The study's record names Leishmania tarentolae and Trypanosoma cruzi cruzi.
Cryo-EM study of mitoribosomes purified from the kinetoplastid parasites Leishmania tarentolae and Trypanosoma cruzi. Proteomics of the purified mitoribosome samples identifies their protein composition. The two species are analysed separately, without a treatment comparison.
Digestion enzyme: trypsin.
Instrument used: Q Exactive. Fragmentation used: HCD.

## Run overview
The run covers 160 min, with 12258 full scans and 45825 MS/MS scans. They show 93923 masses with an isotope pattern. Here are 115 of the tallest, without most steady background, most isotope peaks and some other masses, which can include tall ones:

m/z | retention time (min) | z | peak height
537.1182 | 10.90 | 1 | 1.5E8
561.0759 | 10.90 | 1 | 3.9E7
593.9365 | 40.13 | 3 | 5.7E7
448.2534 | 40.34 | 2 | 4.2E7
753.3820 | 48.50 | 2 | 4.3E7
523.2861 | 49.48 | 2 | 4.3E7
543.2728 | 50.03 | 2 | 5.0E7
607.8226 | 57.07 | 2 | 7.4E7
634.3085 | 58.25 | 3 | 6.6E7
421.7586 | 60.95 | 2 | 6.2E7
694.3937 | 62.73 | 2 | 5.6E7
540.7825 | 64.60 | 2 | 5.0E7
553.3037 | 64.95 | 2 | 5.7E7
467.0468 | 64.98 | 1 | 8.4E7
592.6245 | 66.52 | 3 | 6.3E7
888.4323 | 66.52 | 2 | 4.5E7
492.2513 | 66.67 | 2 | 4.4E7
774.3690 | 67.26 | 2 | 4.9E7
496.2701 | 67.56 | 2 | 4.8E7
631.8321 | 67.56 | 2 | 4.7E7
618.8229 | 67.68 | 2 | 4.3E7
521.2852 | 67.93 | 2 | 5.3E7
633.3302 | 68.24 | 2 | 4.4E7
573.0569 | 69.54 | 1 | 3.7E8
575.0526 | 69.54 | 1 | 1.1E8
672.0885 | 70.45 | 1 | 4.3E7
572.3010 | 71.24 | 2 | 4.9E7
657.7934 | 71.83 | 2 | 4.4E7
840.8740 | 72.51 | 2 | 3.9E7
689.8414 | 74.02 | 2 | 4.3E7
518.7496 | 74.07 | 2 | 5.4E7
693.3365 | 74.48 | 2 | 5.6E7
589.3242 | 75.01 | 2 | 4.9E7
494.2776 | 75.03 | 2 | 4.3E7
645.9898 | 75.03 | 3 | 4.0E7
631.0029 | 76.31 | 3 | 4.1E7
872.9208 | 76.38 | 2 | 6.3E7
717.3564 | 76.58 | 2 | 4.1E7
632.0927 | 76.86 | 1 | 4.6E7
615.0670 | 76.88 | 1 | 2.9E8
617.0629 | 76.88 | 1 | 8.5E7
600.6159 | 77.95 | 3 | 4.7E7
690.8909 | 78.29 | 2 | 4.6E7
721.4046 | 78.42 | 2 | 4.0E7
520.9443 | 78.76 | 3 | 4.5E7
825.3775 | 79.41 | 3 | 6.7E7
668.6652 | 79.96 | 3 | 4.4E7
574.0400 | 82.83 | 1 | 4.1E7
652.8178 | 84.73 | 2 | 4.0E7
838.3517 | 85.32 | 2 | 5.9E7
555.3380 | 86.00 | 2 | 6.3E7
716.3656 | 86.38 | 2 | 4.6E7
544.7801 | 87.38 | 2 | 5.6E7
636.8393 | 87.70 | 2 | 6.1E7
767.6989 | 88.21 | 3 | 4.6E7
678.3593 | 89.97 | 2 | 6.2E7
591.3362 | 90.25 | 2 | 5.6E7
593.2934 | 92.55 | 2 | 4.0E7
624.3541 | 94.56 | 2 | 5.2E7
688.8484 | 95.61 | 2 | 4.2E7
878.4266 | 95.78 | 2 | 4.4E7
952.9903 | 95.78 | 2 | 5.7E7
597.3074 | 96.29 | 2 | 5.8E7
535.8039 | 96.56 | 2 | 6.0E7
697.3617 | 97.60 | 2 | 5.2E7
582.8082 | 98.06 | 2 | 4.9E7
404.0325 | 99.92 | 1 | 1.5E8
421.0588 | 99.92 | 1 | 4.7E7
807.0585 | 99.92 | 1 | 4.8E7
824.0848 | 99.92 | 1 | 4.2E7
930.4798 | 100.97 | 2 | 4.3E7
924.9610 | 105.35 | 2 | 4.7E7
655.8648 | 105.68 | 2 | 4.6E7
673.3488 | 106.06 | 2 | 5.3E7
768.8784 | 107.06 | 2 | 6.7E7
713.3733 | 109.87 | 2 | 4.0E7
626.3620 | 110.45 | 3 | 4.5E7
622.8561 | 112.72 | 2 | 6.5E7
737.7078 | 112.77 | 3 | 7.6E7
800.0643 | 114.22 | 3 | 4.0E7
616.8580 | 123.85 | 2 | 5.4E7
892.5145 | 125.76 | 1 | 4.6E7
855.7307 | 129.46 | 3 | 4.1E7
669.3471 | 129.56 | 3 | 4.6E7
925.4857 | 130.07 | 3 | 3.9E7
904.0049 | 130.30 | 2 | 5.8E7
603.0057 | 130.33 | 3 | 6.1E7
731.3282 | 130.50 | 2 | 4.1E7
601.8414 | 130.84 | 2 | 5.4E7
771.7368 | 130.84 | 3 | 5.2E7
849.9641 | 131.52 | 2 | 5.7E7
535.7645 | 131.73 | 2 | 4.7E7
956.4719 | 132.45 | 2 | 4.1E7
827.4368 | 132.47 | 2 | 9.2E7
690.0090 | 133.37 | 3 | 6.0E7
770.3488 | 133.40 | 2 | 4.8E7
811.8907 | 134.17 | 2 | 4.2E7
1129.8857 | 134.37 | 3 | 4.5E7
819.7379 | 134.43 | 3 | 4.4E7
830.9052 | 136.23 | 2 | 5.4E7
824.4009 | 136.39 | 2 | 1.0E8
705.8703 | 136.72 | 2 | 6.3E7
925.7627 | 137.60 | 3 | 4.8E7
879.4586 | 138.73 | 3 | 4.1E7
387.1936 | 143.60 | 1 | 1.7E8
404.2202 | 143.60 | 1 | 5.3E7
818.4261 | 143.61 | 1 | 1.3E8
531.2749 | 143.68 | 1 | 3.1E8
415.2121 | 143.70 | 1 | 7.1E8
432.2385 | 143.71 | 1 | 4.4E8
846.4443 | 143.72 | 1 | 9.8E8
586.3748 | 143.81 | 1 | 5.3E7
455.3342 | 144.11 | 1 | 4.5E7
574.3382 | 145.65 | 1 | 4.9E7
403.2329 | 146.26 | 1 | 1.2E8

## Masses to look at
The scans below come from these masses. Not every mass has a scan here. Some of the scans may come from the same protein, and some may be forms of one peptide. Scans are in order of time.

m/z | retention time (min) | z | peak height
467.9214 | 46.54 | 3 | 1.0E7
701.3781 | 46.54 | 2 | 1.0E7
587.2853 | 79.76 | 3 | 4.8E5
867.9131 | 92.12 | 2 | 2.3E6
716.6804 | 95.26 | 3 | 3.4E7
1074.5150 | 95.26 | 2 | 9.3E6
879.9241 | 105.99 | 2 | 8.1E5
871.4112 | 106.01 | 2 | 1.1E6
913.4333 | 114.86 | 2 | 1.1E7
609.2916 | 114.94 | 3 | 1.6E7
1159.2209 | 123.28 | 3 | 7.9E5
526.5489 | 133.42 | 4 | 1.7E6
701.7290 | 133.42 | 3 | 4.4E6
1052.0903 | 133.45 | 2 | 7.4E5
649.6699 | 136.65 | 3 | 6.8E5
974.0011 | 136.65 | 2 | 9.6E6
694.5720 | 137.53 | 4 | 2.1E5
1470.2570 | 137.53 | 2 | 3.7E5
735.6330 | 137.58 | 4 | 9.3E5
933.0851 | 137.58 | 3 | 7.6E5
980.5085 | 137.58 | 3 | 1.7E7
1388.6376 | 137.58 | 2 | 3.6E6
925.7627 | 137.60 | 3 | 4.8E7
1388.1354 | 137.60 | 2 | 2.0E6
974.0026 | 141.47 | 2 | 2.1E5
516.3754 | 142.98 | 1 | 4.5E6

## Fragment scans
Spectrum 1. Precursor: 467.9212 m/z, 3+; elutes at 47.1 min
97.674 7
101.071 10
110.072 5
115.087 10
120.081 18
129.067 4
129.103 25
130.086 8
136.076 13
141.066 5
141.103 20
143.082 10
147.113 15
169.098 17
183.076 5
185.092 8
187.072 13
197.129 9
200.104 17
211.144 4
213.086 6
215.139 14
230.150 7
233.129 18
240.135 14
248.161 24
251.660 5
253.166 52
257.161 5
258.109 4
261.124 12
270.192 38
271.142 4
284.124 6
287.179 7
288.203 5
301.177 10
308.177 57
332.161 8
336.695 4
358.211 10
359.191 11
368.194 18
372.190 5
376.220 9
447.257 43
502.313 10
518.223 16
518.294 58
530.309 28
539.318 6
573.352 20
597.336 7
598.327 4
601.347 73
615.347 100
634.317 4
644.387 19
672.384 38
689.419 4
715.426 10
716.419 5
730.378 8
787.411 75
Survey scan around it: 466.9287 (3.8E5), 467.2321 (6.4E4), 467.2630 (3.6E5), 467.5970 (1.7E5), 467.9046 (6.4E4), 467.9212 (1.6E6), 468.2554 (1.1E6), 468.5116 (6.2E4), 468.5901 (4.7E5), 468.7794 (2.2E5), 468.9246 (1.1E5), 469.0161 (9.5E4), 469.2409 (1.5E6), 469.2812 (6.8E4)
Proposed peptide: LRPYAADPAAQTK
Match confidence: secure, 99%
Ion assignments: immonium Q at 101.07 | int AA-CO at 115.09 | y1-H2O at 129.10 | y1-NH3 at 130.09 | immonium Y at 136.08 | int PA-CO at 141.10 | int AA at 143.08 | y1 at 147.11 | int PA at 169.10 | int DP-CO at 185.09 | int AD at 187.07 | int AQ at 200.10 | int DP at 213.09 | y2-H2O at 230.15 | int PY-CO at 233.13 | int PAA at 240.14 | y2 at 248.16 | b2-NH3 at 253.17 | int AAD at 258.11 | int PY at 261.12 | b2 at 270.19 | int AAQ at 271.14 | int ADP at 284.12 | b5^2 at 301.18 | y6^2 at 308.18 | int PYA at 332.16 | b6^2 at 336.70 | y3-H2O at 358.21 | y3-NH3 at 359.19 | int PAAQ at 368.19 | int AAQT at 372.19 | y3 at 376.22 | y4 at 447.26 | a4 at 502.31 | int PYAAD at 518.22 | y5 at 518.29 | b4 at 530.31 | a5 at 573.35 | y6-H2O at 597.34 | y6-NH3 at 598.33 | b5 at 601.35 | y6 at 615.35 | a6 at 644.39 | b6 at 672.38 | y7 at 730.38 | b7 at 787.41

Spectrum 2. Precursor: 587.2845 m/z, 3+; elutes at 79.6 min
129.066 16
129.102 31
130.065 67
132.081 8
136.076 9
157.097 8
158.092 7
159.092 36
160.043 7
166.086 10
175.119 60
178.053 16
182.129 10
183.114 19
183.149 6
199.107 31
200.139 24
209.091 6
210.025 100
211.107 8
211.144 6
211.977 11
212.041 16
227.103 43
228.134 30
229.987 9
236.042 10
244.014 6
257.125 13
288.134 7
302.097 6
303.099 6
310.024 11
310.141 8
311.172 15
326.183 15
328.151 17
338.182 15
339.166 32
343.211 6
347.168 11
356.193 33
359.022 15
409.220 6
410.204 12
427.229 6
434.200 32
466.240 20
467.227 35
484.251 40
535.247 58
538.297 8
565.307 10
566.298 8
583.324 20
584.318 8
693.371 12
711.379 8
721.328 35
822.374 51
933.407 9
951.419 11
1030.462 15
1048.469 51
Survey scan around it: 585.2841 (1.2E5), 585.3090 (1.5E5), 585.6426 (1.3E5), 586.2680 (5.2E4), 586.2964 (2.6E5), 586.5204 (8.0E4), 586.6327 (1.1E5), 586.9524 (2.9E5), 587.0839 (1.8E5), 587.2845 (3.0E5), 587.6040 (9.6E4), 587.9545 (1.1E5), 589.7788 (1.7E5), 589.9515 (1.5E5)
Proposed peptide: QVQAGVQPETWTSGDR via the M+1 peak
Match confidence: secure, 99%
Ion assignments: int AG at 129.07 | int GV-CO at 129.10 | int GV at 157.10 | y1-NH3 at 158.09 | immonium W at 159.09 | y1 at 175.12 | int PE-CO at 199.11 | a2 at 200.14 | y4-NH3^2 at 209.09 | b2-NH3 at 211.11 | int PE at 227.10 | b2 at 228.13 | int QAG at 257.13 | int TW at 288.13 | int PET-H2O at 310.14 | int PET at 328.15 | b3-H2O at 338.18 | b3-NH3 at 339.17 | y3 at 347.17 | b3 at 356.19 | b4-H2O at 409.22 | b4-NH3 at 410.20 | b4 at 427.23 | y4 at 434.20 | b5-H2O at 466.24 | b5-NH3 at 467.23 | b5 at 484.25 | y5 at 535.25 | b6-H2O at 565.31 | b6-NH3 at 566.30 | b6 at 583.32 | b7-H2O at 693.37 | b7 at 711.38 | y6 at 721.33 | y7 at 822.37 | y8-H2O at 933.41 | y8 at 951.42 | y9-H2O at 1030.46 | y9 at 1048.47

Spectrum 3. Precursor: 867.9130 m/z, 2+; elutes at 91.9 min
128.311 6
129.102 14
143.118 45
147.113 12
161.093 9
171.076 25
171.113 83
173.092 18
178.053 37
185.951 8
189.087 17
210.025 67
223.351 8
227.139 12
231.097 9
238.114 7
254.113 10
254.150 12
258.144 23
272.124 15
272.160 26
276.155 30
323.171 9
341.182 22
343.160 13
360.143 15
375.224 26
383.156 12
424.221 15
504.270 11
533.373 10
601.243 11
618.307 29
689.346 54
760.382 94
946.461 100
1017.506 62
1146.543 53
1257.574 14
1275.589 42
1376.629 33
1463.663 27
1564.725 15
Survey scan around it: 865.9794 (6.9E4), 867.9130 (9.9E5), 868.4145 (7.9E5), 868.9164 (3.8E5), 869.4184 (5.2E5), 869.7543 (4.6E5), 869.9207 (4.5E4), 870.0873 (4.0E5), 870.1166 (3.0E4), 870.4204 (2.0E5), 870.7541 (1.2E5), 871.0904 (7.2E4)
Proposed peptide: VATSTEEAWAANEVEK
Match confidence: secure, 99%
Ion assignments: y1-H2O at 129.10 | a2 at 143.12 | y1 at 147.11 | int TS-CO at 161.09 | int TS-H2O at 171.08 | b2 at 171.11 | int AT at 173.09 | int TS at 189.09 | int TE at 231.10 | b3-H2O at 254.15 | y2-H2O at 258.14 | b3 at 272.16 | y2 at 276.16 | b4-H2O at 341.18 | int NEV at 343.16 | int TEE at 360.14 | y3 at 375.22 | y4 at 504.27 | y5 at 618.31 | y6 at 689.35 | y7 at 760.38 | y8 at 946.46 | y9 at 1017.51 | y10 at 1146.54 | y11-H2O at 1257.57 | y11 at 1275.59 | y12 at 1376.63 | y13 at 1463.66 | y14 at 1564.73

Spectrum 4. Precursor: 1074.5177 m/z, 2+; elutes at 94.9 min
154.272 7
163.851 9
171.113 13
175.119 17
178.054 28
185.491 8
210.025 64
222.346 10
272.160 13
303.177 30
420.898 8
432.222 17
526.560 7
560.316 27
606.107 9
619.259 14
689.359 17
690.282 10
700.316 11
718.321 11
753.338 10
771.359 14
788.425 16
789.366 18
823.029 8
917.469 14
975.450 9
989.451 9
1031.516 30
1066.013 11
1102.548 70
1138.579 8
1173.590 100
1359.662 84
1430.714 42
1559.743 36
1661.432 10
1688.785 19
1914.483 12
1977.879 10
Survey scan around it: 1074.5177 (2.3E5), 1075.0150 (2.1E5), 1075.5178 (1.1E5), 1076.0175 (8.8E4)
Relative to scan 3, this peptide measures about 413.21 Da heavier. Recurring here: that scan's b2 and b3. Moved by the same mass: scan 3's y1 to 560.32 (y4 here), y2 to 689.36 (y5 here), y3 to 788.43 (y6 here), y4 to 917.47 (y7 here), y5 to 1031.52 (y8 here).
Proposed peptide: VATSTEEAWAANEVEKEQR
Match confidence: secure, 99%
Ion assignments: b2 at 171.11 | y1 at 175.12 | b3 at 272.16 | y2 at 303.18 | y3 at 432.22 | y4 at 560.32 | y5 at 689.36 | b7-H2O at 700.32 | b7 at 718.32 | b8-H2O at 771.36 | y6 at 788.43 | b8 at 789.37 | y7 at 917.47 | b9 at 975.45 | y17^2 at 989.45 | y8 at 1031.52 | precursor-NH3^2 at 1066.01 | y9 at 1102.55 | y10 at 1173.59 | y11 at 1359.66 | y12 at 1430.71 | y13 at 1559.74 | y14 at 1688.79

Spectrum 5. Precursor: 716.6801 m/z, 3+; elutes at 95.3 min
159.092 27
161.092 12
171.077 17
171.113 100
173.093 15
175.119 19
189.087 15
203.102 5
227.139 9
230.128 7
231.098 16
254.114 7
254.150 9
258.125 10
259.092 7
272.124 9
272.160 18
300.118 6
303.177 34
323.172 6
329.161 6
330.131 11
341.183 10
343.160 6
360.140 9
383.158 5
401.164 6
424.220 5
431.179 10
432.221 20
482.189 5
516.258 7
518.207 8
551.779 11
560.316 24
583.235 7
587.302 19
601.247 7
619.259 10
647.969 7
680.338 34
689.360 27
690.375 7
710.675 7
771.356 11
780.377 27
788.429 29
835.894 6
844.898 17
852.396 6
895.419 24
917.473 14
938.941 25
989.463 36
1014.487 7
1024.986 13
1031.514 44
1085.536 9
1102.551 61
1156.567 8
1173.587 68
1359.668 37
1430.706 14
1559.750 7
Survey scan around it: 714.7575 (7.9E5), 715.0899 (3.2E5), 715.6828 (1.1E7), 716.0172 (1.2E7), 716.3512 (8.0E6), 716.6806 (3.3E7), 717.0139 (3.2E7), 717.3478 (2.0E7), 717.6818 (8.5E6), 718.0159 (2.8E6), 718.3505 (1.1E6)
The same neutral mass as scan 4, at another charge and at about the same time. Recurring here: scan 4's y7, y8, y9, y10, y11, y12, y13 and y17^2.
Proposed peptide: VATSTEEAWAANEVEKEQR
Match confidence: secure, 99%
Ion assignments: immonium W at 159.09 | int TS-CO at 161.09 | int TS-H2O at 171.08 | b2 at 171.11 | int AT at 173.09 | y1 at 175.12 | int TS at 189.09 | int TE-CO at 203.10 | int AW-CO at 230.13 | int TE at 231.10 | b3-H2O at 254.15 | int AW at 258.13 | int EE at 259.09 | b3 at 272.16 | y2 at 303.18 | int AWA at 329.16 | int EEA at 330.13 | b4-H2O at 341.18 | int NEV at 343.16 | int TEE at 360.14 | int TEEA at 431.18 | y3 at 432.22 | y8^2 at 516.26 | y9^2 at 551.78 | y4 at 560.32 | y10^2 at 587.30 | y11^2 at 680.34 | y5 at 689.36 | precursor-H2O^3 at 710.68 | b8-H2O at 771.36 | y13^2 at 780.38 | y6 at 788.43 | y14-H2O^2 at 835.89 | y14^2 at 844.90 | y15^2 at 895.42 | y7 at 917.47 | y16^2 at 938.94 | y17^2 at 989.46 | y8-NH3 at 1014.49 | y18^2 at 1024.99 | y8 at 1031.51 | y9 at 1102.55 | y10-NH3 at 1156.57 | y10 at 1173.59 | y11 at 1359.67 | y12 at 1430.71 | y13 at 1559.75

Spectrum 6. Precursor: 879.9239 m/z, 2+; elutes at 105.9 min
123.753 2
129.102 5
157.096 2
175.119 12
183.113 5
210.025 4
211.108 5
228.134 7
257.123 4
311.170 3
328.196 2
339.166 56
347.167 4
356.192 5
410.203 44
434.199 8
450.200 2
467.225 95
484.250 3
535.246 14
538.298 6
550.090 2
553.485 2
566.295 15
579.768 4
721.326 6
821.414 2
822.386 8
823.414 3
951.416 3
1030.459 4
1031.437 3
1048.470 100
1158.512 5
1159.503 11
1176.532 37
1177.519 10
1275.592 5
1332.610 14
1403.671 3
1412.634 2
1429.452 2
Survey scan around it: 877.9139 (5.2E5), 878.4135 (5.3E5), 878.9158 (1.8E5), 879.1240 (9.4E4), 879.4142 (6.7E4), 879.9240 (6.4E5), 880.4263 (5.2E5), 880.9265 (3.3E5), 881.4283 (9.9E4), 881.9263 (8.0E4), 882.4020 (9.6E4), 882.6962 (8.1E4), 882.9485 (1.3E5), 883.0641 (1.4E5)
Proposed peptide: QVQAGVQPETWTSGDR
Match confidence: secure, 99%
Ion assignments: int GV-CO at 129.10 | int GV at 157.10 | y1 at 175.12 | b2-NH3 at 211.11 | b2 at 228.13 | int QAG at 257.12 | a3 at 328.20 | b3-NH3 at 339.17 | y3 at 347.17 | b3 at 356.19 | b4-NH3 at 410.20 | y4 at 434.20 | b5-NH3 at 467.23 | b5 at 484.25 | y5 at 535.25 | b6-NH3 at 566.30 | y10-H2O^2 at 579.77 | y6 at 721.33 | y8 at 951.42 | y9-H2O at 1030.46 | y9-NH3 at 1031.44 | y9 at 1048.47 | y10-H2O at 1158.51 | y10-NH3 at 1159.50 | y10 at 1176.53 | y11 at 1275.59 | y12 at 1332.61

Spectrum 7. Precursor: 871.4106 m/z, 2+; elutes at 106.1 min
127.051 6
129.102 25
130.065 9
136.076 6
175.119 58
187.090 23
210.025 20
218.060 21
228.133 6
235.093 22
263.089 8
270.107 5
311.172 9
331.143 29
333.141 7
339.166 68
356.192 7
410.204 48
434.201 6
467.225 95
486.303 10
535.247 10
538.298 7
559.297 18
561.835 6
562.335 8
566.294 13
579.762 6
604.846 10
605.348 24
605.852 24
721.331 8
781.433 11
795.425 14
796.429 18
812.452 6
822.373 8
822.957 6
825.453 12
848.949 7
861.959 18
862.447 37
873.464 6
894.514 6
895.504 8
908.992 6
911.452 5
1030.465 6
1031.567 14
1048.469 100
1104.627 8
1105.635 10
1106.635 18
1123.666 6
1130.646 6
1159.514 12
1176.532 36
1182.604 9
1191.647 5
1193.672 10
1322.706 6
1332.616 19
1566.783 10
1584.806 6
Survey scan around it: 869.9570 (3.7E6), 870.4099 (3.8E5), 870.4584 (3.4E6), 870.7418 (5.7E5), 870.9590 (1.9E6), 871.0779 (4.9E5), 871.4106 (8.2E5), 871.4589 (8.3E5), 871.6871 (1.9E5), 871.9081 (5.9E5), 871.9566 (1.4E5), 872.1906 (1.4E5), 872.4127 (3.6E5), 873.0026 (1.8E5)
Compared with scan 6, the neutral mass is about 17.03 Da lighter. Recurring here: scan 6's y1, y4, y5, y6, y9, y10 and y12. Shifted by that mass: that scan's b3 to 339.17, b5 to 467.23.
Proposed peptide: (pyro)-QVQAGVQPETWTSGDR
Match confidence: secure, 99%
Ion assignments: y1 at 175.12 | int VQ at 228.13 | a3 at 311.17 | b3 at 339.17 | int VQAG at 356.19 | b4 at 410.20 | y4 at 434.20 | b5 at 467.23 | y5 at 535.25 | a6 at 538.30 | b6 at 566.29 | y10-H2O^2 at 579.76 | y6 at 721.33 | y7 at 822.37 | y9-H2O at 1030.47 | y9 at 1048.47 | y10-NH3 at 1159.51 | y10 at 1176.53 | y12 at 1332.62

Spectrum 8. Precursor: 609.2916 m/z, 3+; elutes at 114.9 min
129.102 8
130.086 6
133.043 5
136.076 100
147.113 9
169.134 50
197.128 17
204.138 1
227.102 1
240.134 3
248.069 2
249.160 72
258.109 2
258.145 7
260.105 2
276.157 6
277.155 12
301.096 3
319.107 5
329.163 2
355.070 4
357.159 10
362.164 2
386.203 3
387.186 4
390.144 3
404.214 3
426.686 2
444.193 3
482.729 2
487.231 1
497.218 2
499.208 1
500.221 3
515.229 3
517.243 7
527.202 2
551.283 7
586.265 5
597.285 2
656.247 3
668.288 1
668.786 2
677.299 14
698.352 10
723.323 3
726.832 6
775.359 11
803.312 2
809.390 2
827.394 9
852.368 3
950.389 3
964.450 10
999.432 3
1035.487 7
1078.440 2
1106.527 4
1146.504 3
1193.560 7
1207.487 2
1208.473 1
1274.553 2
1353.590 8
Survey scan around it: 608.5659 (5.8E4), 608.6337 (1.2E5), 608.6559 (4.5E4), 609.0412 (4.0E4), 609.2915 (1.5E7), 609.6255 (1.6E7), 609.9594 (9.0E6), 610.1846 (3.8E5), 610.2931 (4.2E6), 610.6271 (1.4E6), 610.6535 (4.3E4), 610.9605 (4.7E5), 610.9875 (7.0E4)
Proposed peptide: YLPVC(cam)SAAHEFFQEK
Match confidence: secure, 99%
Ion assignments: y1-H2O at 129.10 | y1-NH3 at 130.09 | immonium C(cam) at 133.04 | immonium Y at 136.08 | y1 at 147.11 | int PV-CO at 169.13 | int PV at 197.13 | int C(cam)S at 248.07 | a2 at 249.16 | int QE at 258.11 | y2-H2O at 258.15 | int VC(cam) at 260.11 | y2 at 276.16 | b2 at 277.16 | int C(cam)SA-H2O at 301.10 | int C(cam)SA at 319.11 | int PVC(cam) at 357.16 | y3-H2O at 386.20 | y3-NH3 at 387.19 | int C(cam)SAA at 390.14 | y3 at 404.21 | int PVC(cam)S at 444.19 | y7^2 at 482.73 | int PVC(cam)SA at 515.23 | y13^3 at 517.24 | y4 at 551.28 | int PVC(cam)SAA at 586.27 | y10^2 at 597.29 | y11-H2O^2 at 668.29 | y11-NH3^2 at 668.79 | y11^2 at 677.30 | y5 at 698.35 | y12^2 at 726.83 | y13^2 at 775.36 | y6-H2O at 809.39 | y6 at 827.39 | y7 at 964.45 | y8 at 1035.49 | y9 at 1106.53 | y10 at 1193.56 | y11 at 1353.59

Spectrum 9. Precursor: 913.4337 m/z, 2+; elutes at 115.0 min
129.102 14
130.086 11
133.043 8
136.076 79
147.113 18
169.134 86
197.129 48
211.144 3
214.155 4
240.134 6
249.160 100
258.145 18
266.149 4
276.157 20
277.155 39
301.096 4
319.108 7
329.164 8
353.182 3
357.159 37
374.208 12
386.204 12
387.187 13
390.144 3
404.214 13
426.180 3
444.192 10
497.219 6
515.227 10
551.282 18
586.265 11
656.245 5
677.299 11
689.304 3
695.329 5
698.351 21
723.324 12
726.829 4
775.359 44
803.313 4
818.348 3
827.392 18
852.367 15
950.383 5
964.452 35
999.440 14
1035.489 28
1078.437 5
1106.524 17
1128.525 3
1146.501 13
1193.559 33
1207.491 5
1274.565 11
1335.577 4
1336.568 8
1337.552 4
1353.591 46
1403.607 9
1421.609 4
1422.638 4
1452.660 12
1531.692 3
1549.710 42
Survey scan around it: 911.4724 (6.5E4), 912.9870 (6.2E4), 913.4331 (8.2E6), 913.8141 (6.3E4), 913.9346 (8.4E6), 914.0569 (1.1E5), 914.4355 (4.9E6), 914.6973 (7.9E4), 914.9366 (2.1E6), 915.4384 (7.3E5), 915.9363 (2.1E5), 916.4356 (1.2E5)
Same neutral mass as scan 8, at another charge and at about the same time. Recurring here: scan 8's y7, y8, y9, y10, y11, y11^2, y12^2 and y13^2.
Proposed peptide: YLPVC(cam)SAAHEFFQEK
Match confidence: secure, 99%
Ion assignments: y1-H2O at 129.10 | y1-NH3 at 130.09 | immonium C(cam) at 133.04 | immonium Y at 136.08 | y1 at 147.11 | int PV-CO at 169.13 | int PV at 197.13 | int LP at 211.14 | a2 at 249.16 | y2-H2O at 258.15 | y2 at 276.16 | b2 at 277.16 | int C(cam)SA-H2O at 301.10 | int C(cam)SA at 319.11 | int PVC(cam) at 357.16 | b3 at 374.21 | y3-H2O at 386.20 | y3-NH3 at 387.19 | int C(cam)SAA at 390.14 | y3 at 404.21 | int PVC(cam)S at 444.19 | int PVC(cam)SA at 515.23 | y4 at 551.28 | int PVC(cam)SAA at 586.27 | y11^2 at 677.30 | y5 at 698.35 | y12^2 at 726.83 | y13^2 at 775.36 | y6 at 827.39 | y7 at 964.45 | y8 at 1035.49 | y9 at 1106.52 | y10 at 1193.56 | y11-H2O at 1335.58 | y11-NH3 at 1336.57 | y11 at 1353.59 | y12 at 1452.66 | y13-H2O at 1531.69 | y13 at 1549.71

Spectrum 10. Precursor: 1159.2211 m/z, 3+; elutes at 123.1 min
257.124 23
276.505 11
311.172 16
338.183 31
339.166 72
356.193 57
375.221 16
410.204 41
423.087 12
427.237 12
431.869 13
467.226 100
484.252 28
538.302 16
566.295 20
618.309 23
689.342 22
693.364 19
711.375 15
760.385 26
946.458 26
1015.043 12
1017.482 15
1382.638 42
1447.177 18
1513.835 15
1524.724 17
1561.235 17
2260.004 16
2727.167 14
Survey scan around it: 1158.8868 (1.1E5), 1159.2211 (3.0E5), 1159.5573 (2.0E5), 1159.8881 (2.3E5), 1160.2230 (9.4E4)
Proposed peptide: QVQAGVQPETWTSGDRVATSTEEAWAANEVEK via the M+1 peak
Match confidence: probable, 90%
Ion assignments: int QAG at 257.12 | b3-H2O at 338.18 | b3-NH3 at 339.17 | b3 at 356.19 | y3 at 375.22 | b4-NH3 at 410.20 | b4 at 427.24 | b5-NH3 at 467.23 | b5 at 484.25 | b6-NH3 at 566.30 | y5 at 618.31 | y6 at 689.34 | b7-H2O at 693.36 | b7 at 711.38 | y7 at 760.39 | y8 at 946.46 | y9 at 1017.48 | y25^2 at 1382.64 | y28^2 at 1524.72

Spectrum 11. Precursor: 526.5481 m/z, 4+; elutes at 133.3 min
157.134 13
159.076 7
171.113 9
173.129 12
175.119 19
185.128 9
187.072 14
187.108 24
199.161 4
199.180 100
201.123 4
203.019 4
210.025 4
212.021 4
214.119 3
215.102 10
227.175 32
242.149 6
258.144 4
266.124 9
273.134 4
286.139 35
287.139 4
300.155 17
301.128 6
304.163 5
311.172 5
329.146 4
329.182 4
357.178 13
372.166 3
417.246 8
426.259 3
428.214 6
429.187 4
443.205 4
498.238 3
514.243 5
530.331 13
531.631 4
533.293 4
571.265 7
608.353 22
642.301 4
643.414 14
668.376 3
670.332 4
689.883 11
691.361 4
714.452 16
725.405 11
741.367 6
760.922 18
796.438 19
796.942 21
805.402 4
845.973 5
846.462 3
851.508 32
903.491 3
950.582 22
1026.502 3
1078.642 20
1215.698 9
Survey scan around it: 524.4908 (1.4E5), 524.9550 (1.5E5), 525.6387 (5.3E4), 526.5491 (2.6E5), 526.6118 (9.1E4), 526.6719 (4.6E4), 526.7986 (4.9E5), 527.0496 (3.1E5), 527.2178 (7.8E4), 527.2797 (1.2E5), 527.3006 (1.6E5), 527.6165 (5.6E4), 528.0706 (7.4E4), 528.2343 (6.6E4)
Proposed peptide: LLADVAAAYHQVHAILLER
Match confidence: secure, 99%
Ion assignments: int LA-CO at 157.13 | int AD-CO at 159.08 | int VA at 171.11 | y1 at 175.12 | int LA at 185.13 | int AD at 187.07 | int DV-CO at 187.11 | a2 at 199.18 | int AAA at 214.12 | int DV at 215.10 | b2 at 227.18 | int VAA at 242.15 | int HQ at 266.12 | int YH-CO at 273.13 | int ADV at 286.14 | y2-NH3 at 287.14 | int LAD at 300.16 | int YH at 301.13 | y2 at 304.16 | int ADVA at 357.18 | int AYH at 372.17 | y3 at 417.25 | y7^2 at 426.26 | int YHQ at 429.19 | int AAYH at 443.21 | y4 at 530.33 | y10^2 at 608.35 | y5 at 643.41 | y11^2 at 689.88 | y6 at 714.45 | y13^2 at 760.92 | y14^2 at 796.44 | y14^2 isotope at 796.94 | y15^2 at 845.97 | y7 at 851.51 | y16^2 at 903.49 | y8 at 950.58 | y9 at 1078.64 | y10 at 1215.70

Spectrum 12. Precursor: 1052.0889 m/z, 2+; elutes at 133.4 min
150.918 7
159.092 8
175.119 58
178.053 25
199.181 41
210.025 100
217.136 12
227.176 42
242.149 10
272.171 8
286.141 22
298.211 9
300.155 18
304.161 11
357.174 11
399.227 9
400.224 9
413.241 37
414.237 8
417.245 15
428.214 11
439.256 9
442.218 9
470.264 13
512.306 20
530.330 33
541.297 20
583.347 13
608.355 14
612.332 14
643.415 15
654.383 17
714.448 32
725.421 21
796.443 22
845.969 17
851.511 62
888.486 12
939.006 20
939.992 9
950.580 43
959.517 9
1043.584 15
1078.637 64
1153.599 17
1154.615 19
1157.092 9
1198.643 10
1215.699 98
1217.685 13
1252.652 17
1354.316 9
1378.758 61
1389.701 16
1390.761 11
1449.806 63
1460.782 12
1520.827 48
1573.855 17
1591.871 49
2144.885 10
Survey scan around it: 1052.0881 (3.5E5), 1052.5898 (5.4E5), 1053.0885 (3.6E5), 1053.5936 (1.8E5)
The same neutral mass as scan 11, at another charge and at about the same time. The peaks in common include that scan's y6, y7, y8, y9, y10, y10^2, y14^2 and y15^2.
Proposed peptide: LLADVAAAYHQVHAILLER
Match confidence: secure, 99%
Ion assignments: y1 at 175.12 | a2 at 199.18 | b2 at 227.18 | int VAA at 242.15 | int ADV at 286.14 | b3 at 298.21 | int LAD at 300.16 | y2 at 304.16 | int ADVA at 357.17 | int LADV at 399.23 | y3-NH3 at 400.22 | b4 at 413.24 | y3 at 417.25 | b5 at 512.31 | y4 at 530.33 | b6 at 583.35 | y10^2 at 608.36 | y5 at 643.42 | b7 at 654.38 | y6 at 714.45 | b8 at 725.42 | y14^2 at 796.44 | y15^2 at 845.97 | y7 at 851.51 | b9 at 888.49 | y17^2 at 939.01 | y8 at 950.58 | precursor-NH3^2 at 1043.58 | y9 at 1078.64 | b11 at 1153.60 | y10 at 1215.70 | b12 at 1252.65 | y11 at 1378.76 | y12 at 1449.81 | b14 at 1460.78 | y13 at 1520.83 | b15 at 1573.86 | y14 at 1591.87

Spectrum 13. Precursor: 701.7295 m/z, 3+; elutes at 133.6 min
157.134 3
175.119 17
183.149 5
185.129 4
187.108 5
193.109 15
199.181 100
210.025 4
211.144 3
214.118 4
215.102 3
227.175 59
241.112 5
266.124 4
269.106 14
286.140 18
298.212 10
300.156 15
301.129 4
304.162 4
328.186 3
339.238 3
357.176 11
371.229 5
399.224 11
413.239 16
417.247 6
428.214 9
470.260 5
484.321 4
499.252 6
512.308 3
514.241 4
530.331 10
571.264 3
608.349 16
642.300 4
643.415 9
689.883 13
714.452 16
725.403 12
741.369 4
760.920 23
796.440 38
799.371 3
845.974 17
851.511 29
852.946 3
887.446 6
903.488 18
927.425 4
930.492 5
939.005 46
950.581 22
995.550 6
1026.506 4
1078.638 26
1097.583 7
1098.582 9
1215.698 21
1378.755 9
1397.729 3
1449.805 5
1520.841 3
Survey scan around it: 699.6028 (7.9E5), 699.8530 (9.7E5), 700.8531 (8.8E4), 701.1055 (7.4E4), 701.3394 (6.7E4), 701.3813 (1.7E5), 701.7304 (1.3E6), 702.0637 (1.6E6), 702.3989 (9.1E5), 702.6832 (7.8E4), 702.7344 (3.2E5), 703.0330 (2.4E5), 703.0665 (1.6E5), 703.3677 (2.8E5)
Same neutral mass as scan 11, in a different charge state and at about the same time. Shared peaks include that scan's y9, y10, y10^2, y11^2, y13^2, y14^2, y15^2 and y16^2.
Proposed peptide: LLADVAAAYHQVHAILLER
Match confidence: secure, 99%
Ion assignments: int LA-CO at 157.13 | y1 at 175.12 | int LA at 185.13 | int DV-CO at 187.11 | a2 at 199.18 | int AAA at 214.12 | int DV at 215.10 | b2 at 227.18 | int HQ at 266.12 | int ADV at 286.14 | b3 at 298.21 | int LAD at 300.16 | int YH at 301.13 | y2 at 304.16 | int ADVA at 357.18 | int LADV at 399.22 | b4 at 413.24 | y3 at 417.25 | b5 at 512.31 | y4 at 530.33 | y10^2 at 608.35 | y5 at 643.42 | y11^2 at 689.88 | y6 at 714.45 | y12^2 at 725.40 | y13^2 at 760.92 | y14^2 at 796.44 | y15^2 at 845.97 | y7 at 851.51 | y16^2 at 903.49 | y17-NH3^2 at 930.49 | y17^2 at 939.01 | y8 at 950.58 | y18^2 at 995.55 | y9 at 1078.64 | y10 at 1215.70 | y11 at 1378.76 | y12 at 1449.81 | y13 at 1520.84

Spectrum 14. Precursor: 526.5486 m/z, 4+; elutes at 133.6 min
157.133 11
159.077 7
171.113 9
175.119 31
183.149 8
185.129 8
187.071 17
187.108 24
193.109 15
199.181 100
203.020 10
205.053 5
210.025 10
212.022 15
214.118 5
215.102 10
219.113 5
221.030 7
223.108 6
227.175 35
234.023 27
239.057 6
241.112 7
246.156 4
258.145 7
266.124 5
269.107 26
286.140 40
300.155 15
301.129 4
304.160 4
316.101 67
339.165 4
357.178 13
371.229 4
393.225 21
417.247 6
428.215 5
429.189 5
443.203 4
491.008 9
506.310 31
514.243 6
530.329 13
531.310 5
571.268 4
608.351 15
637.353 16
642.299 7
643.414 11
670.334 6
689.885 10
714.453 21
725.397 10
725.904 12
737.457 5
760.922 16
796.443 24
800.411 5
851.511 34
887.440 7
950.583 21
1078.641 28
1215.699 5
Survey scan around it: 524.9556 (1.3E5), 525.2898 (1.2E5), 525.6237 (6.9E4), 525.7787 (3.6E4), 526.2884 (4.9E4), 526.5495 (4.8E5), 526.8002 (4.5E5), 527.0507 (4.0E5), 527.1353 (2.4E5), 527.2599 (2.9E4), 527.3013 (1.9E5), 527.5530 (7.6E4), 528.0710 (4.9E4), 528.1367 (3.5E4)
Same neutral mass as scan 13, in a different charge state and at about the same time. Shared peaks include scan 13's y8, y9, y10, y10^2, y11^2, y12^2, y13^2 and y14^2.
Proposed peptide: LLADVAAAYHQVHAILLER
Match confidence: secure, 99%
Ion assignments: int LA-CO at 157.13 | int AD-CO at 159.08 | int VA at 171.11 | y1 at 175.12 | int LA at 185.13 | int AD at 187.07 | int DV-CO at 187.11 | a2 at 199.18 | int AAA at 214.12 | int DV at 215.10 | b2 at 227.18 | int HQ at 266.12 | int ADV at 286.14 | int LAD at 300.16 | int YH at 301.13 | y2 at 304.16 | int ADVA at 357.18 | y3 at 417.25 | int YHQ at 429.19 | int AAYH at 443.20 | y4 at 530.33 | y9-NH3^2 at 531.31 | y10^2 at 608.35 | y5 at 643.41 | y11^2 at 689.89 | y6 at 714.45 | y12^2 at 725.40 | y12^2 isotope at 725.90 | y13^2 at 760.92 | y14^2 at 796.44 | y7 at 851.51 | y8 at 950.58 | y9 at 1078.64 | y10 at 1215.70

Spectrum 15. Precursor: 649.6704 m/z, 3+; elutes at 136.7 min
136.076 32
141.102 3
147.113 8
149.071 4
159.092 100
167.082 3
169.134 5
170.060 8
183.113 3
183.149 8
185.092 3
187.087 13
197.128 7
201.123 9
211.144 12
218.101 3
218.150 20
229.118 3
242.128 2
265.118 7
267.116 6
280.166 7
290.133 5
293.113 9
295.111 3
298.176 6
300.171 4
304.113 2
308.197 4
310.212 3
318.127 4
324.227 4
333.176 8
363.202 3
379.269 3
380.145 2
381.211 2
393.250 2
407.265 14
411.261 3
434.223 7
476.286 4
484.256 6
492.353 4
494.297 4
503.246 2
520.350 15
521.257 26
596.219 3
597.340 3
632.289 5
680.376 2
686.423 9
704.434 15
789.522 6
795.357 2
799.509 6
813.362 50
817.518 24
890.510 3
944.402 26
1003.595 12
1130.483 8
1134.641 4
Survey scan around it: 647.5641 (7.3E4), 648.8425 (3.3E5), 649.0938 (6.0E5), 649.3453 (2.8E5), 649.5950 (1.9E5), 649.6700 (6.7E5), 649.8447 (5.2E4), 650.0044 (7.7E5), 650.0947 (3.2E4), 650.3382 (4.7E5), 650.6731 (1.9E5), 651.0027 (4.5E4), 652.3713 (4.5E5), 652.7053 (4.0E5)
Proposed peptide: IPLPVPSIWMYESTDAK
Match confidence: secure, 99%
Ion assignments: immonium Y at 136.08 | y1 at 147.11 | immonium W at 159.09 | int PS-H2O at 167.08 | int PV-CO at 169.13 | a2 at 183.15 | int PS at 185.09 | int PV at 197.13 | y2-NH3 at 201.12 | b2 at 211.14 | y2 at 218.15 | int YE-CO at 265.12 | int MY-CO at 267.12 | int PSI-H2O at 280.17 | int WM-CO at 290.13 | int YE at 293.11 | int MY at 295.11 | int PSI at 298.18 | int IW at 300.17 | int STD at 304.11 | int PLP at 308.20 | int LPV at 310.21 | int WM at 318.13 | b3 at 324.23 | y3 at 333.18 | int YES at 380.15 | int PVPS at 381.21 | int PLPV at 407.27 | y4 at 434.22 | int PSIW at 484.26 | a5 at 492.35 | int PVPSI at 494.30 | y5-H2O at 503.25 | b5 at 520.35 | y5 at 521.26 | y6-H2O at 632.29 | int PVPSIW at 680.38 | b7-H2O at 686.42 | b7 at 704.43 | a8 at 789.52 | y7-H2O at 795.36 | b8-H2O at 799.51 | y7 at 813.36 | b8 at 817.52 | y8 at 944.40 | b9 at 1003.60 | y9 at 1130.48 | b10 at 1134.64

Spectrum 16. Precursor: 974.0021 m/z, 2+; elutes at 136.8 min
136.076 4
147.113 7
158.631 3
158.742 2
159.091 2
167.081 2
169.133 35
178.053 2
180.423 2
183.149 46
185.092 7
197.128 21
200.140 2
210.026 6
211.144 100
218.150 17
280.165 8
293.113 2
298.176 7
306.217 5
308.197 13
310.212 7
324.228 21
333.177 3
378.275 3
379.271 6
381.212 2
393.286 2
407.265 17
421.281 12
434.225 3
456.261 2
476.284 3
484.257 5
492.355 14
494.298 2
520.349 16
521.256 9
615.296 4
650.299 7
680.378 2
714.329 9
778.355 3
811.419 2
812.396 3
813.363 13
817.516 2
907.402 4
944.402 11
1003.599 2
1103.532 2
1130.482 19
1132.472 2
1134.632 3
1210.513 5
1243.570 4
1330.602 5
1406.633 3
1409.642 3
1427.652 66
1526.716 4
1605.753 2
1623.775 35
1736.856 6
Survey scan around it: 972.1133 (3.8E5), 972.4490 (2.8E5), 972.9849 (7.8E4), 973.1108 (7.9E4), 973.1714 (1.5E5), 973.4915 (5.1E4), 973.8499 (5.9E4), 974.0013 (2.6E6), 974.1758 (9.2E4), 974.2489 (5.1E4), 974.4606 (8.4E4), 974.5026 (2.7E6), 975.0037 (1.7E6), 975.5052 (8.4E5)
Same neutral mass as scan 15, in a different charge state and at about the same time. The peaks in common include scan 15's y1, y2, y3, y4, y5, y7, y8 and y9.
Proposed peptide: IPLPVPSIWMYESTDAK
Match confidence: secure, 99%
Ion assignments: immonium Y at 136.08 | y1 at 147.11 | immonium W at 159.09 | int PS-H2O at 167.08 | int PV-CO at 169.13 | a2 at 183.15 | int PS at 185.09 | int PV at 197.13 | y2-H2O at 200.14 | b2 at 211.14 | y2 at 218.15 | int PSI-H2O at 280.17 | int YE at 293.11 | int PSI at 298.18 | b3-H2O at 306.22 | int PLP at 308.20 | int LPV at 310.21 | b3 at 324.23 | y3 at 333.18 | int PVPS at 381.21 | a4 at 393.29 | int PLPV at 407.27 | b4 at 421.28 | y4 at 434.23 | int PSIW at 484.26 | a5 at 492.36 | int PVPSI at 494.30 | b5 at 520.35 | y5 at 521.26 | int PSIWM at 615.30 | y6 at 650.30 | int PVPSIW at 680.38 | y12^2 at 714.33 | int PSIWMY at 778.36 | y14^2 at 812.40 | y7 at 813.36 | b8 at 817.52 | y8 at 944.40 | b9 at 1003.60 | y9 at 1130.48 | b10 at 1134.63 | y10 at 1243.57 | y11 at 1330.60 | y12-H2O at 1409.64 | y12 at 1427.65 | y13 at 1526.72 | y14-H2O at 1605.75 | y14 at 1623.78 | y15 at 1736.86

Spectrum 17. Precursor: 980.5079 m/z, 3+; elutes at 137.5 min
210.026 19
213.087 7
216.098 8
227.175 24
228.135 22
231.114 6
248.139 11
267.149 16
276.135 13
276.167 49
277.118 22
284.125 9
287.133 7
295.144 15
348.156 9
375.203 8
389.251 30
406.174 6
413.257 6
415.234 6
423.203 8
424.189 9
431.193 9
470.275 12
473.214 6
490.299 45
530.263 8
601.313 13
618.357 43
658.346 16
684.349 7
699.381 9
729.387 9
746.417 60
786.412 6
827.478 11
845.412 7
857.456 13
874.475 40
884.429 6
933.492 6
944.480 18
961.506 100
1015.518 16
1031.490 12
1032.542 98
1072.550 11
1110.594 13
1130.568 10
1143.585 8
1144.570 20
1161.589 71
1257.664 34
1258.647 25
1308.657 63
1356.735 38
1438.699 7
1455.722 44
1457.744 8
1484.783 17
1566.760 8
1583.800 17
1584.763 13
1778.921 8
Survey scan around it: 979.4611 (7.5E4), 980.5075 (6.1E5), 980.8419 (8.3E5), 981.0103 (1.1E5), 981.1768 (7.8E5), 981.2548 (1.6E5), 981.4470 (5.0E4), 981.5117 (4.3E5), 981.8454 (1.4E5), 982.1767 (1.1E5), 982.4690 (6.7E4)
Proposed peptide: LLWGGTAKPDAFVQFFEASQQQTLTR
Match confidence: secure, 99%
Ion assignments: int PD at 213.09 | int SQ at 216.10 | b2 at 227.18 | int VQ at 228.14 | int QF-CO at 248.14 | int FF-CO at 267.15 | int QF at 276.14 | y2 at 276.17 | int FE at 277.12 | int PDA at 284.13 | int ASQ at 287.13 | int FF at 295.14 | int FEA at 348.16 | int FVQ at 375.20 | y3 at 389.25 | int FFE-H2O at 406.17 | b3 at 413.26 | int QFF at 423.20 | int FFE at 424.19 | int PDAF at 431.19 | b4 at 470.28 | y4 at 490.30 | int PDAFV at 530.26 | y5 at 618.36 | b7 at 699.38 | y6-NH3 at 729.39 | y6 at 746.42 | b8 at 827.48 | y7-NH3 at 857.46 | y7 at 874.48 | y8-NH3 at 944.48 | y8 at 961.51 | y9-NH3 at 1015.52 | y9 at 1032.54 | b11 at 1110.59 | y10-H2O at 1143.59 | y10-NH3 at 1144.57 | y10 at 1161.59 | b12 at 1257.66 | y11 at 1308.66 | b13 at 1356.74 | y12-NH3 at 1438.70 | y12 at 1455.72 | b14 at 1484.78 | y13-NH3 at 1566.76 | b16 at 1778.92

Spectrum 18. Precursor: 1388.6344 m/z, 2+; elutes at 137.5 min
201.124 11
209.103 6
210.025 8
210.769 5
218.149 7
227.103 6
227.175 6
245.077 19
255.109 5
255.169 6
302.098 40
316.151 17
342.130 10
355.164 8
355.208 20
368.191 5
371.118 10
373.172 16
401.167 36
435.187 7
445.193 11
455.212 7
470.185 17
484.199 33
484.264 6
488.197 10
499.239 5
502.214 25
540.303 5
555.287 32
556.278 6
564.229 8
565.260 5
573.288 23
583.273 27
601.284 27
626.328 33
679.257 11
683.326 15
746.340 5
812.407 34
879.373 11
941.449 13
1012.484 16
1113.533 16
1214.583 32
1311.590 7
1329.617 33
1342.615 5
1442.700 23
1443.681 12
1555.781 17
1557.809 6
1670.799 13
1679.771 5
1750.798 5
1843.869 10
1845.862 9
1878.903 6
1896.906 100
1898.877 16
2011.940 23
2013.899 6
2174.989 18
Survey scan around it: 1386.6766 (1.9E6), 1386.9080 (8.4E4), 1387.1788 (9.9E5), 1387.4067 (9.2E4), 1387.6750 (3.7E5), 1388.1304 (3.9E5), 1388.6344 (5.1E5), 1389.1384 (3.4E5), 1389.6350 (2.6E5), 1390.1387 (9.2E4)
Proposed peptide: SIDEGVYDPEDLLDTTAEWAAEHAK via the M+1 peak
Match confidence: secure, 99%
Ion assignments: b2 at 201.12 | int HA at 209.10 | y2 at 218.15 | int PE at 227.10 | int LL at 227.18 | int DE at 245.08 | int DEG at 302.10 | b3 at 316.15 | int DPE at 342.13 | y3 at 355.21 | int DEGV at 401.17 | int GVYD at 435.19 | b4 at 445.19 | int PEDL at 455.21 | b5-H2O at 484.20 | b5 at 502.21 | y5 at 555.29 | a6 at 573.29 | b6-H2O at 583.27 | b6 at 601.28 | y6 at 626.33 | int PEDLLD at 683.33 | b7-H2O at 746.34 | y7 at 812.41 | b8 at 879.37 | y8 at 941.45 | y9 at 1012.48 | y10 at 1113.53 | y11 at 1214.58 | y12-H2O at 1311.59 | y12 at 1329.62 | y13 at 1442.70 | y14 at 1555.78 | y15 at 1670.80 | y17-H2O at 1878.90 | y17 at 1896.91 | y18 at 2011.94 | y19 at 2174.99

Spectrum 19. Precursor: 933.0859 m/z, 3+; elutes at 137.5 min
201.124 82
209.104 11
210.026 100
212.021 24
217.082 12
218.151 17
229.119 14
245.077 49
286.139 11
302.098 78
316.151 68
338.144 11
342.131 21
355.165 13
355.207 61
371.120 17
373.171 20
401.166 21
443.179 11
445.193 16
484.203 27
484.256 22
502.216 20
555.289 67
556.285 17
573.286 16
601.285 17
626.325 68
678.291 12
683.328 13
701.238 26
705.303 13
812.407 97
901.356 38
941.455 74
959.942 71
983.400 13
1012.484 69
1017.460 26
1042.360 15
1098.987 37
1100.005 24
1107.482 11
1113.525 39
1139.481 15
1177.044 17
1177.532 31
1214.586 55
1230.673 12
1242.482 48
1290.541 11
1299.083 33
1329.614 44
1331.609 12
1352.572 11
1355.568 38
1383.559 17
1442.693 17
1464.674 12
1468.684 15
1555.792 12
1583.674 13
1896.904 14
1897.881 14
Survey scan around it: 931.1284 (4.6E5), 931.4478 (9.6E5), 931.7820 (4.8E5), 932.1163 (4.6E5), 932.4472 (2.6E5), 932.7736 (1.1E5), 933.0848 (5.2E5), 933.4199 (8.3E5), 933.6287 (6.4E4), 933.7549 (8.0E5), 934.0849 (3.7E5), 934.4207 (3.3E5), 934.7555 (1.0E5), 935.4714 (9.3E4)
Proposed peptide: SIDEGVYDPEDLLDTTAEWAAEHAK plus a sodium ion in place of a proton (+21.982 Da), site not determined
Match confidence: probable, 90%
Ion assignments: b2 at 201.12 | int HA at 209.10 | int DT at 217.08 | y2 at 218.15 | int ID at 229.12 | int DE at 245.08 | int EGV at 286.14 | int DEG at 302.10 | b3 at 316.15 | int AEH at 338.14 | int PED at 342.13 | y3 at 355.21 | int DEGV at 401.17 | b4 at 445.19 | b5-H2O at 484.20 | y4 at 484.26 | b5 at 502.22 | y5 at 555.29 | a6 at 573.29 | b6 at 601.29 | y6 at 626.33 | int PEDLLD at 683.33 | y7 at 812.41 | b8 at 901.36 | y8 at 941.46 | y9 at 1012.48 | y18^2 at 1017.46 | y19^2 at 1098.99 | y10 at 1113.53 | y21^2 at 1177.04 | y11 at 1214.59 | b11 at 1242.48 | b23^2 at 1290.54 | y23^2 at 1299.08 | y12 at 1329.61 | b12 at 1355.57 | y13 at 1442.69 | y14 at 1555.79 | b14 at 1583.67 | y17 at 1896.90

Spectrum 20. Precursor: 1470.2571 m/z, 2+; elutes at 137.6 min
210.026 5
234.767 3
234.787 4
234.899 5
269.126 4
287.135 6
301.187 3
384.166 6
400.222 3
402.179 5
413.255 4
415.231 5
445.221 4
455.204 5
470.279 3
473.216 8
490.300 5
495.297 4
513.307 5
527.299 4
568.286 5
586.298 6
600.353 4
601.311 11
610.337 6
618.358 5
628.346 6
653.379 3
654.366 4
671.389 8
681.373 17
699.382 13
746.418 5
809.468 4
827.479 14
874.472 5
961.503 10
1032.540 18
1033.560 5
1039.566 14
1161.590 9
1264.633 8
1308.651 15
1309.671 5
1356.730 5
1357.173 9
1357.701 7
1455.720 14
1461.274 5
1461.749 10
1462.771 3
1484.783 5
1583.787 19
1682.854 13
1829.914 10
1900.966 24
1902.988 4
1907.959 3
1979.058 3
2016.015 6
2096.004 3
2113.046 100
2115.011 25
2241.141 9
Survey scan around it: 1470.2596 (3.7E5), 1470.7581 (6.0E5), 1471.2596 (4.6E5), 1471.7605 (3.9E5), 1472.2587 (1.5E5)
Same neutral mass as scan 17, at another charge and at about the same time. Recurring here: scan 17's y5, y6, y7, y8, y9, y10, y11 and y12.
Proposed peptide: LLWGGTAKPDAFVQFFEASQQQTLTR
Match confidence: secure, 99%
Ion assignments: int ASQ-H2O at 269.13 | int ASQ at 287.14 | int TAK at 301.19 | int WGGT at 402.18 | b3 at 413.26 | b4 at 470.28 | y4 at 490.30 | b5 at 527.30 | y5-H2O at 600.35 | b6-H2O at 610.34 | y5 at 618.36 | b6 at 628.35 | a7 at 671.39 | b7-H2O at 681.37 | b7 at 699.38 | y6 at 746.42 | b8-H2O at 809.47 | b8 at 827.48 | y7 at 874.47 | y8 at 961.50 | y9 at 1032.54 | b10 at 1039.57 | y10 at 1161.59 | y11 at 1308.65 | b13 at 1356.73 | y24^2 at 1357.17 | y12 at 1455.72 | precursor-H2O^2 at 1461.27 | precursor-NH3^2 at 1461.75 | b14 at 1484.78 | y13 at 1583.79 | y14 at 1682.85 | y15 at 1829.91 | y16 at 1900.97 | b17 at 1907.96 | y17 at 2016.02 | y18-NH3 at 2096.00 | y18 at 2113.05 | y19 at 2241.14

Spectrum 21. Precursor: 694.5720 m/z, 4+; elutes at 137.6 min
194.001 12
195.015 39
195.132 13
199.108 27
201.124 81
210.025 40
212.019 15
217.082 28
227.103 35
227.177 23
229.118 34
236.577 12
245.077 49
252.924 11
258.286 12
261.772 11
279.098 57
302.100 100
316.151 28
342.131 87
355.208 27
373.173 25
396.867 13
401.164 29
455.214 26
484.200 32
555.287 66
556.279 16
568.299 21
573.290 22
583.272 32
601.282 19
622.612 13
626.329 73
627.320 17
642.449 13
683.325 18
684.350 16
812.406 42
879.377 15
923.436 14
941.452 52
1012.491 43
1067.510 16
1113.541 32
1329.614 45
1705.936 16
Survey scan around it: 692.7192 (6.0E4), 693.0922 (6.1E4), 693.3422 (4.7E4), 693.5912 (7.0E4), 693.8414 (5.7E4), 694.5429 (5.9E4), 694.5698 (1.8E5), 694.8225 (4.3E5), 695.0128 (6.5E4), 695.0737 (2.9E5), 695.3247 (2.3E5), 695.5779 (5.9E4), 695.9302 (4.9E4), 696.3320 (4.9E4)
Compared with scan 19, this peptide measures about 21.98 Da lighter. The peaks in common include scan 19's y3, y5, y6, y7, y8, y9, y10 and y12. Moved by the same mass: scan 19's b8 to 879.38.
Proposed peptide: SIDEGVYDPEDLLDTTAEWAAEHAK
Match confidence: secure, 99%
Ion assignments: int PE-CO at 199.11 | b2 at 201.12 | int DT at 217.08 | int PE at 227.10 | int LL at 227.18 | int ID at 229.12 | int DE at 245.08 | int YD at 279.10 | int DEG at 302.10 | b3 at 316.15 | int DPE at 342.13 | y3 at 355.21 | int PEDL at 455.21 | b5-H2O at 484.20 | y5 at 555.29 | int PEDLL at 568.30 | a6 at 573.29 | b6-H2O at 583.27 | b6 at 601.28 | y6 at 626.33 | int PEDLLD at 683.33 | y7 at 812.41 | b8 at 879.38 | y8-H2O at 923.44 | y8 at 941.45 | y9 at 1012.49 | y10 at 1113.54 | y12 at 1329.61

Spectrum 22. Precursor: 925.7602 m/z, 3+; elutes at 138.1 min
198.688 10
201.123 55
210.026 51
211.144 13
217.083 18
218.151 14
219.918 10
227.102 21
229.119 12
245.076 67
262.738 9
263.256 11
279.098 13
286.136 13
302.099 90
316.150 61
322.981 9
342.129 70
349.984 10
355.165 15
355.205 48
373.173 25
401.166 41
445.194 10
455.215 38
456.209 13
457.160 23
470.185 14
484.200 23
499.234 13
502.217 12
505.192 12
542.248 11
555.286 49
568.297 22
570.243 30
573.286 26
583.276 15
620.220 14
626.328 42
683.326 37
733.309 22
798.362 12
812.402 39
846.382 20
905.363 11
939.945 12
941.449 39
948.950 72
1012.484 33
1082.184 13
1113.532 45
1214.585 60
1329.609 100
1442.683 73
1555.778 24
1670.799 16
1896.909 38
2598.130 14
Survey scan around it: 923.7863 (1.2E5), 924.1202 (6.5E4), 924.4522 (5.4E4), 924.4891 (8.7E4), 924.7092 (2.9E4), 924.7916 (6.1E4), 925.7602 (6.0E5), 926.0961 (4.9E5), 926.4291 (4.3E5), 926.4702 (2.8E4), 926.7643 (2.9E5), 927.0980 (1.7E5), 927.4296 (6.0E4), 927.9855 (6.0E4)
Same neutral mass as scan 21, in a different charge state and at about the same time. Recurring here: scan 21's y3, y5, y6, y7, y8, y9, y10 and y12.
Proposed peptide: SIDEGVYDPEDLLDTTAEWAAEHAK
Match confidence: secure, 99%
Ion assignments: b2 at 201.12 | int DT at 217.08 | y2 at 218.15 | int PE at 227.10 | int ID at 229.12 | int DE at 245.08 | int YD at 279.10 | int DEG at 302.10 | b3 at 316.15 | int DPE at 342.13 | y3 at 355.21 | int DEGV at 401.17 | b4 at 445.19 | int PEDL at 455.22 | int DPED at 457.16 | b5-H2O at 484.20 | b5 at 502.22 | int YDPE at 505.19 | y5 at 555.29 | int PEDLL at 568.30 | b6-H2O at 583.28 | y6 at 626.33 | int PEDLLD at 683.33 | y7 at 812.40 | y17-H2O^2 at 939.95 | y8 at 941.45 | y17^2 at 948.95 | y9 at 1012.48 | y10 at 1113.53 | y11 at 1214.59 | y12 at 1329.61 | y13 at 1442.68 | y14 at 1555.78 | y15 at 1670.80 | y17 at 1896.91

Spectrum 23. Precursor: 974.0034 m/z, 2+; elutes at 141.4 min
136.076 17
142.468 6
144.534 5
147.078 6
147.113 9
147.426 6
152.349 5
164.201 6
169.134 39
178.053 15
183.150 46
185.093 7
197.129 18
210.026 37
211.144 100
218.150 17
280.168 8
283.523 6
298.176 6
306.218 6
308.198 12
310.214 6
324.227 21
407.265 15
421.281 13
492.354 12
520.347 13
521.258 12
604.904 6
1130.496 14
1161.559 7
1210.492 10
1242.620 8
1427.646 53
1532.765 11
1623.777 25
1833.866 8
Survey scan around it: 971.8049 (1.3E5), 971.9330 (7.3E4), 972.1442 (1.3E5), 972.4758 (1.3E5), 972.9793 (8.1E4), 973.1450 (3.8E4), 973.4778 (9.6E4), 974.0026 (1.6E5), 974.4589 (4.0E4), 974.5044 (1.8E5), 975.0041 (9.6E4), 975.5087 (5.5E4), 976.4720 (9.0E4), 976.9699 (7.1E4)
The same precursor as scan 16, but 5 min later. Shared peaks include scan 16's b3, b4, b5, y1, y2, y5, y12 and y14.
Proposed peptide: IPLPVPSIWMYESTDAK
Match confidence: secure, 99%
Ion assignments: immonium Y at 136.08 | y1 at 147.11 | int PV-CO at 169.13 | a2 at 183.15 | int PS at 185.09 | int PV at 197.13 | b2 at 211.14 | y2 at 218.15 | int PSI-H2O at 280.17 | int PSI at 298.18 | b3-H2O at 306.22 | int PLP at 308.20 | int LPV at 310.21 | b3 at 324.23 | int PLPV at 407.27 | b4 at 421.28 | a5 at 492.35 | b5 at 520.35 | y5 at 521.26 | y12 at 1427.65 | y14 at 1623.78

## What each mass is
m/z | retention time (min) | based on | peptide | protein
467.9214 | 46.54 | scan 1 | LRPYAADPAAQTK | Uncharacterized protein (A0A640KGX4)
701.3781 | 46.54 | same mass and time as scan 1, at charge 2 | LRPYAADPAAQTK | Uncharacterized protein (A0A640KGX4)
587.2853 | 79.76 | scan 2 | QVQAGVQPETWTSGDR via the M+1 peak | Uncharacterized protein (A0A640KGX4)
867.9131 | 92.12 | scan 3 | VATSTEEAWAANEVEK | Uncharacterized protein (A0A640KGX4)
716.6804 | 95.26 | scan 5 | VATSTEEAWAANEVEKEQR | Uncharacterized protein (A0A640KGX4)
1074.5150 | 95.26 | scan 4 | VATSTEEAWAANEVEKEQR | Uncharacterized protein (A0A640KGX4)
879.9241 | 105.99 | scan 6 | QVQAGVQPETWTSGDR | Uncharacterized protein (A0A640KGX4)
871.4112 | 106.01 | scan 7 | (pyro)-QVQAGVQPETWTSGDR | Uncharacterized protein (A0A640KGX4)
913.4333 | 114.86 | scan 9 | YLPVC(cam)SAAHEFFQEK | Uncharacterized protein (A0A640KGX4)
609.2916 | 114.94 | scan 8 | YLPVC(cam)SAAHEFFQEK | Uncharacterized protein (A0A640KGX4)
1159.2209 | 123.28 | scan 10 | QVQAGVQPETWTSGDRVATSTEEAWAANEVEK via the M+1 peak | Uncharacterized protein (A0A640KGX4)
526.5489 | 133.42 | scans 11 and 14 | LLADVAAAYHQVHAILLER | Uncharacterized protein (A0A640KGX4)
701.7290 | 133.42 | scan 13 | LLADVAAAYHQVHAILLER | Uncharacterized protein (A0A640KGX4)
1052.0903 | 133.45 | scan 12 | LLADVAAAYHQVHAILLER | Uncharacterized protein (A0A640KGX4)
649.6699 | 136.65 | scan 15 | IPLPVPSIWMYESTDAK | Uncharacterized protein (A0A640KGX4)
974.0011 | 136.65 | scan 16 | IPLPVPSIWMYESTDAK | Uncharacterized protein (A0A640KGX4)
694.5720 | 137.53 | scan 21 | SIDEGVYDPEDLLDTTAEWAAEHAK | Uncharacterized protein (A0A640KGX4)
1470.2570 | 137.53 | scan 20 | LLWGGTAKPDAFVQFFEASQQQTLTR | Uncharacterized protein (A0A640KGX4)
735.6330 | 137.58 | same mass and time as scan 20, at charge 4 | LLWGGTAKPDAFVQFFEASQQQTLTR | Uncharacterized protein (A0A640KGX4)
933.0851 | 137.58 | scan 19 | SIDEGVYDPEDLLDTTAEWAAEHAK with a sodium ion in place of a proton (+21.982 Da) (unlocalised) | Uncharacterized protein (A0A640KGX4)
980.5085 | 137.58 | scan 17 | LLWGGTAKPDAFVQFFEASQQQTLTR | Uncharacterized protein (A0A640KGX4)
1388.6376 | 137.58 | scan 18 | SIDEGVYDPEDLLDTTAEWAAEHAK via the M+1 peak | Uncharacterized protein (A0A640KGX4)
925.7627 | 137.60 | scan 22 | SIDEGVYDPEDLLDTTAEWAAEHAK | Uncharacterized protein (A0A640KGX4)
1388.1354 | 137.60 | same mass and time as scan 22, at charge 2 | SIDEGVYDPEDLLDTTAEWAAEHAK | Uncharacterized protein (A0A640KGX4)
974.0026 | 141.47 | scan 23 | IPLPVPSIWMYESTDAK | Uncharacterized protein (A0A640KGX4)
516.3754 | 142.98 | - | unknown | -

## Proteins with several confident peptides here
- Scans 1, 2, 3, 4, 5, 6, 7, 8, 9, 10, 11, 12, 13, 14, 15, 16, 17, 18, 19, 20, 21, 22 and 23: 10 peptides of Uncharacterized protein (LtaPh_2209500, A0A640KGX4). These scans cover residues 224-266, 273-319 and 323-382 of its 1214 residues.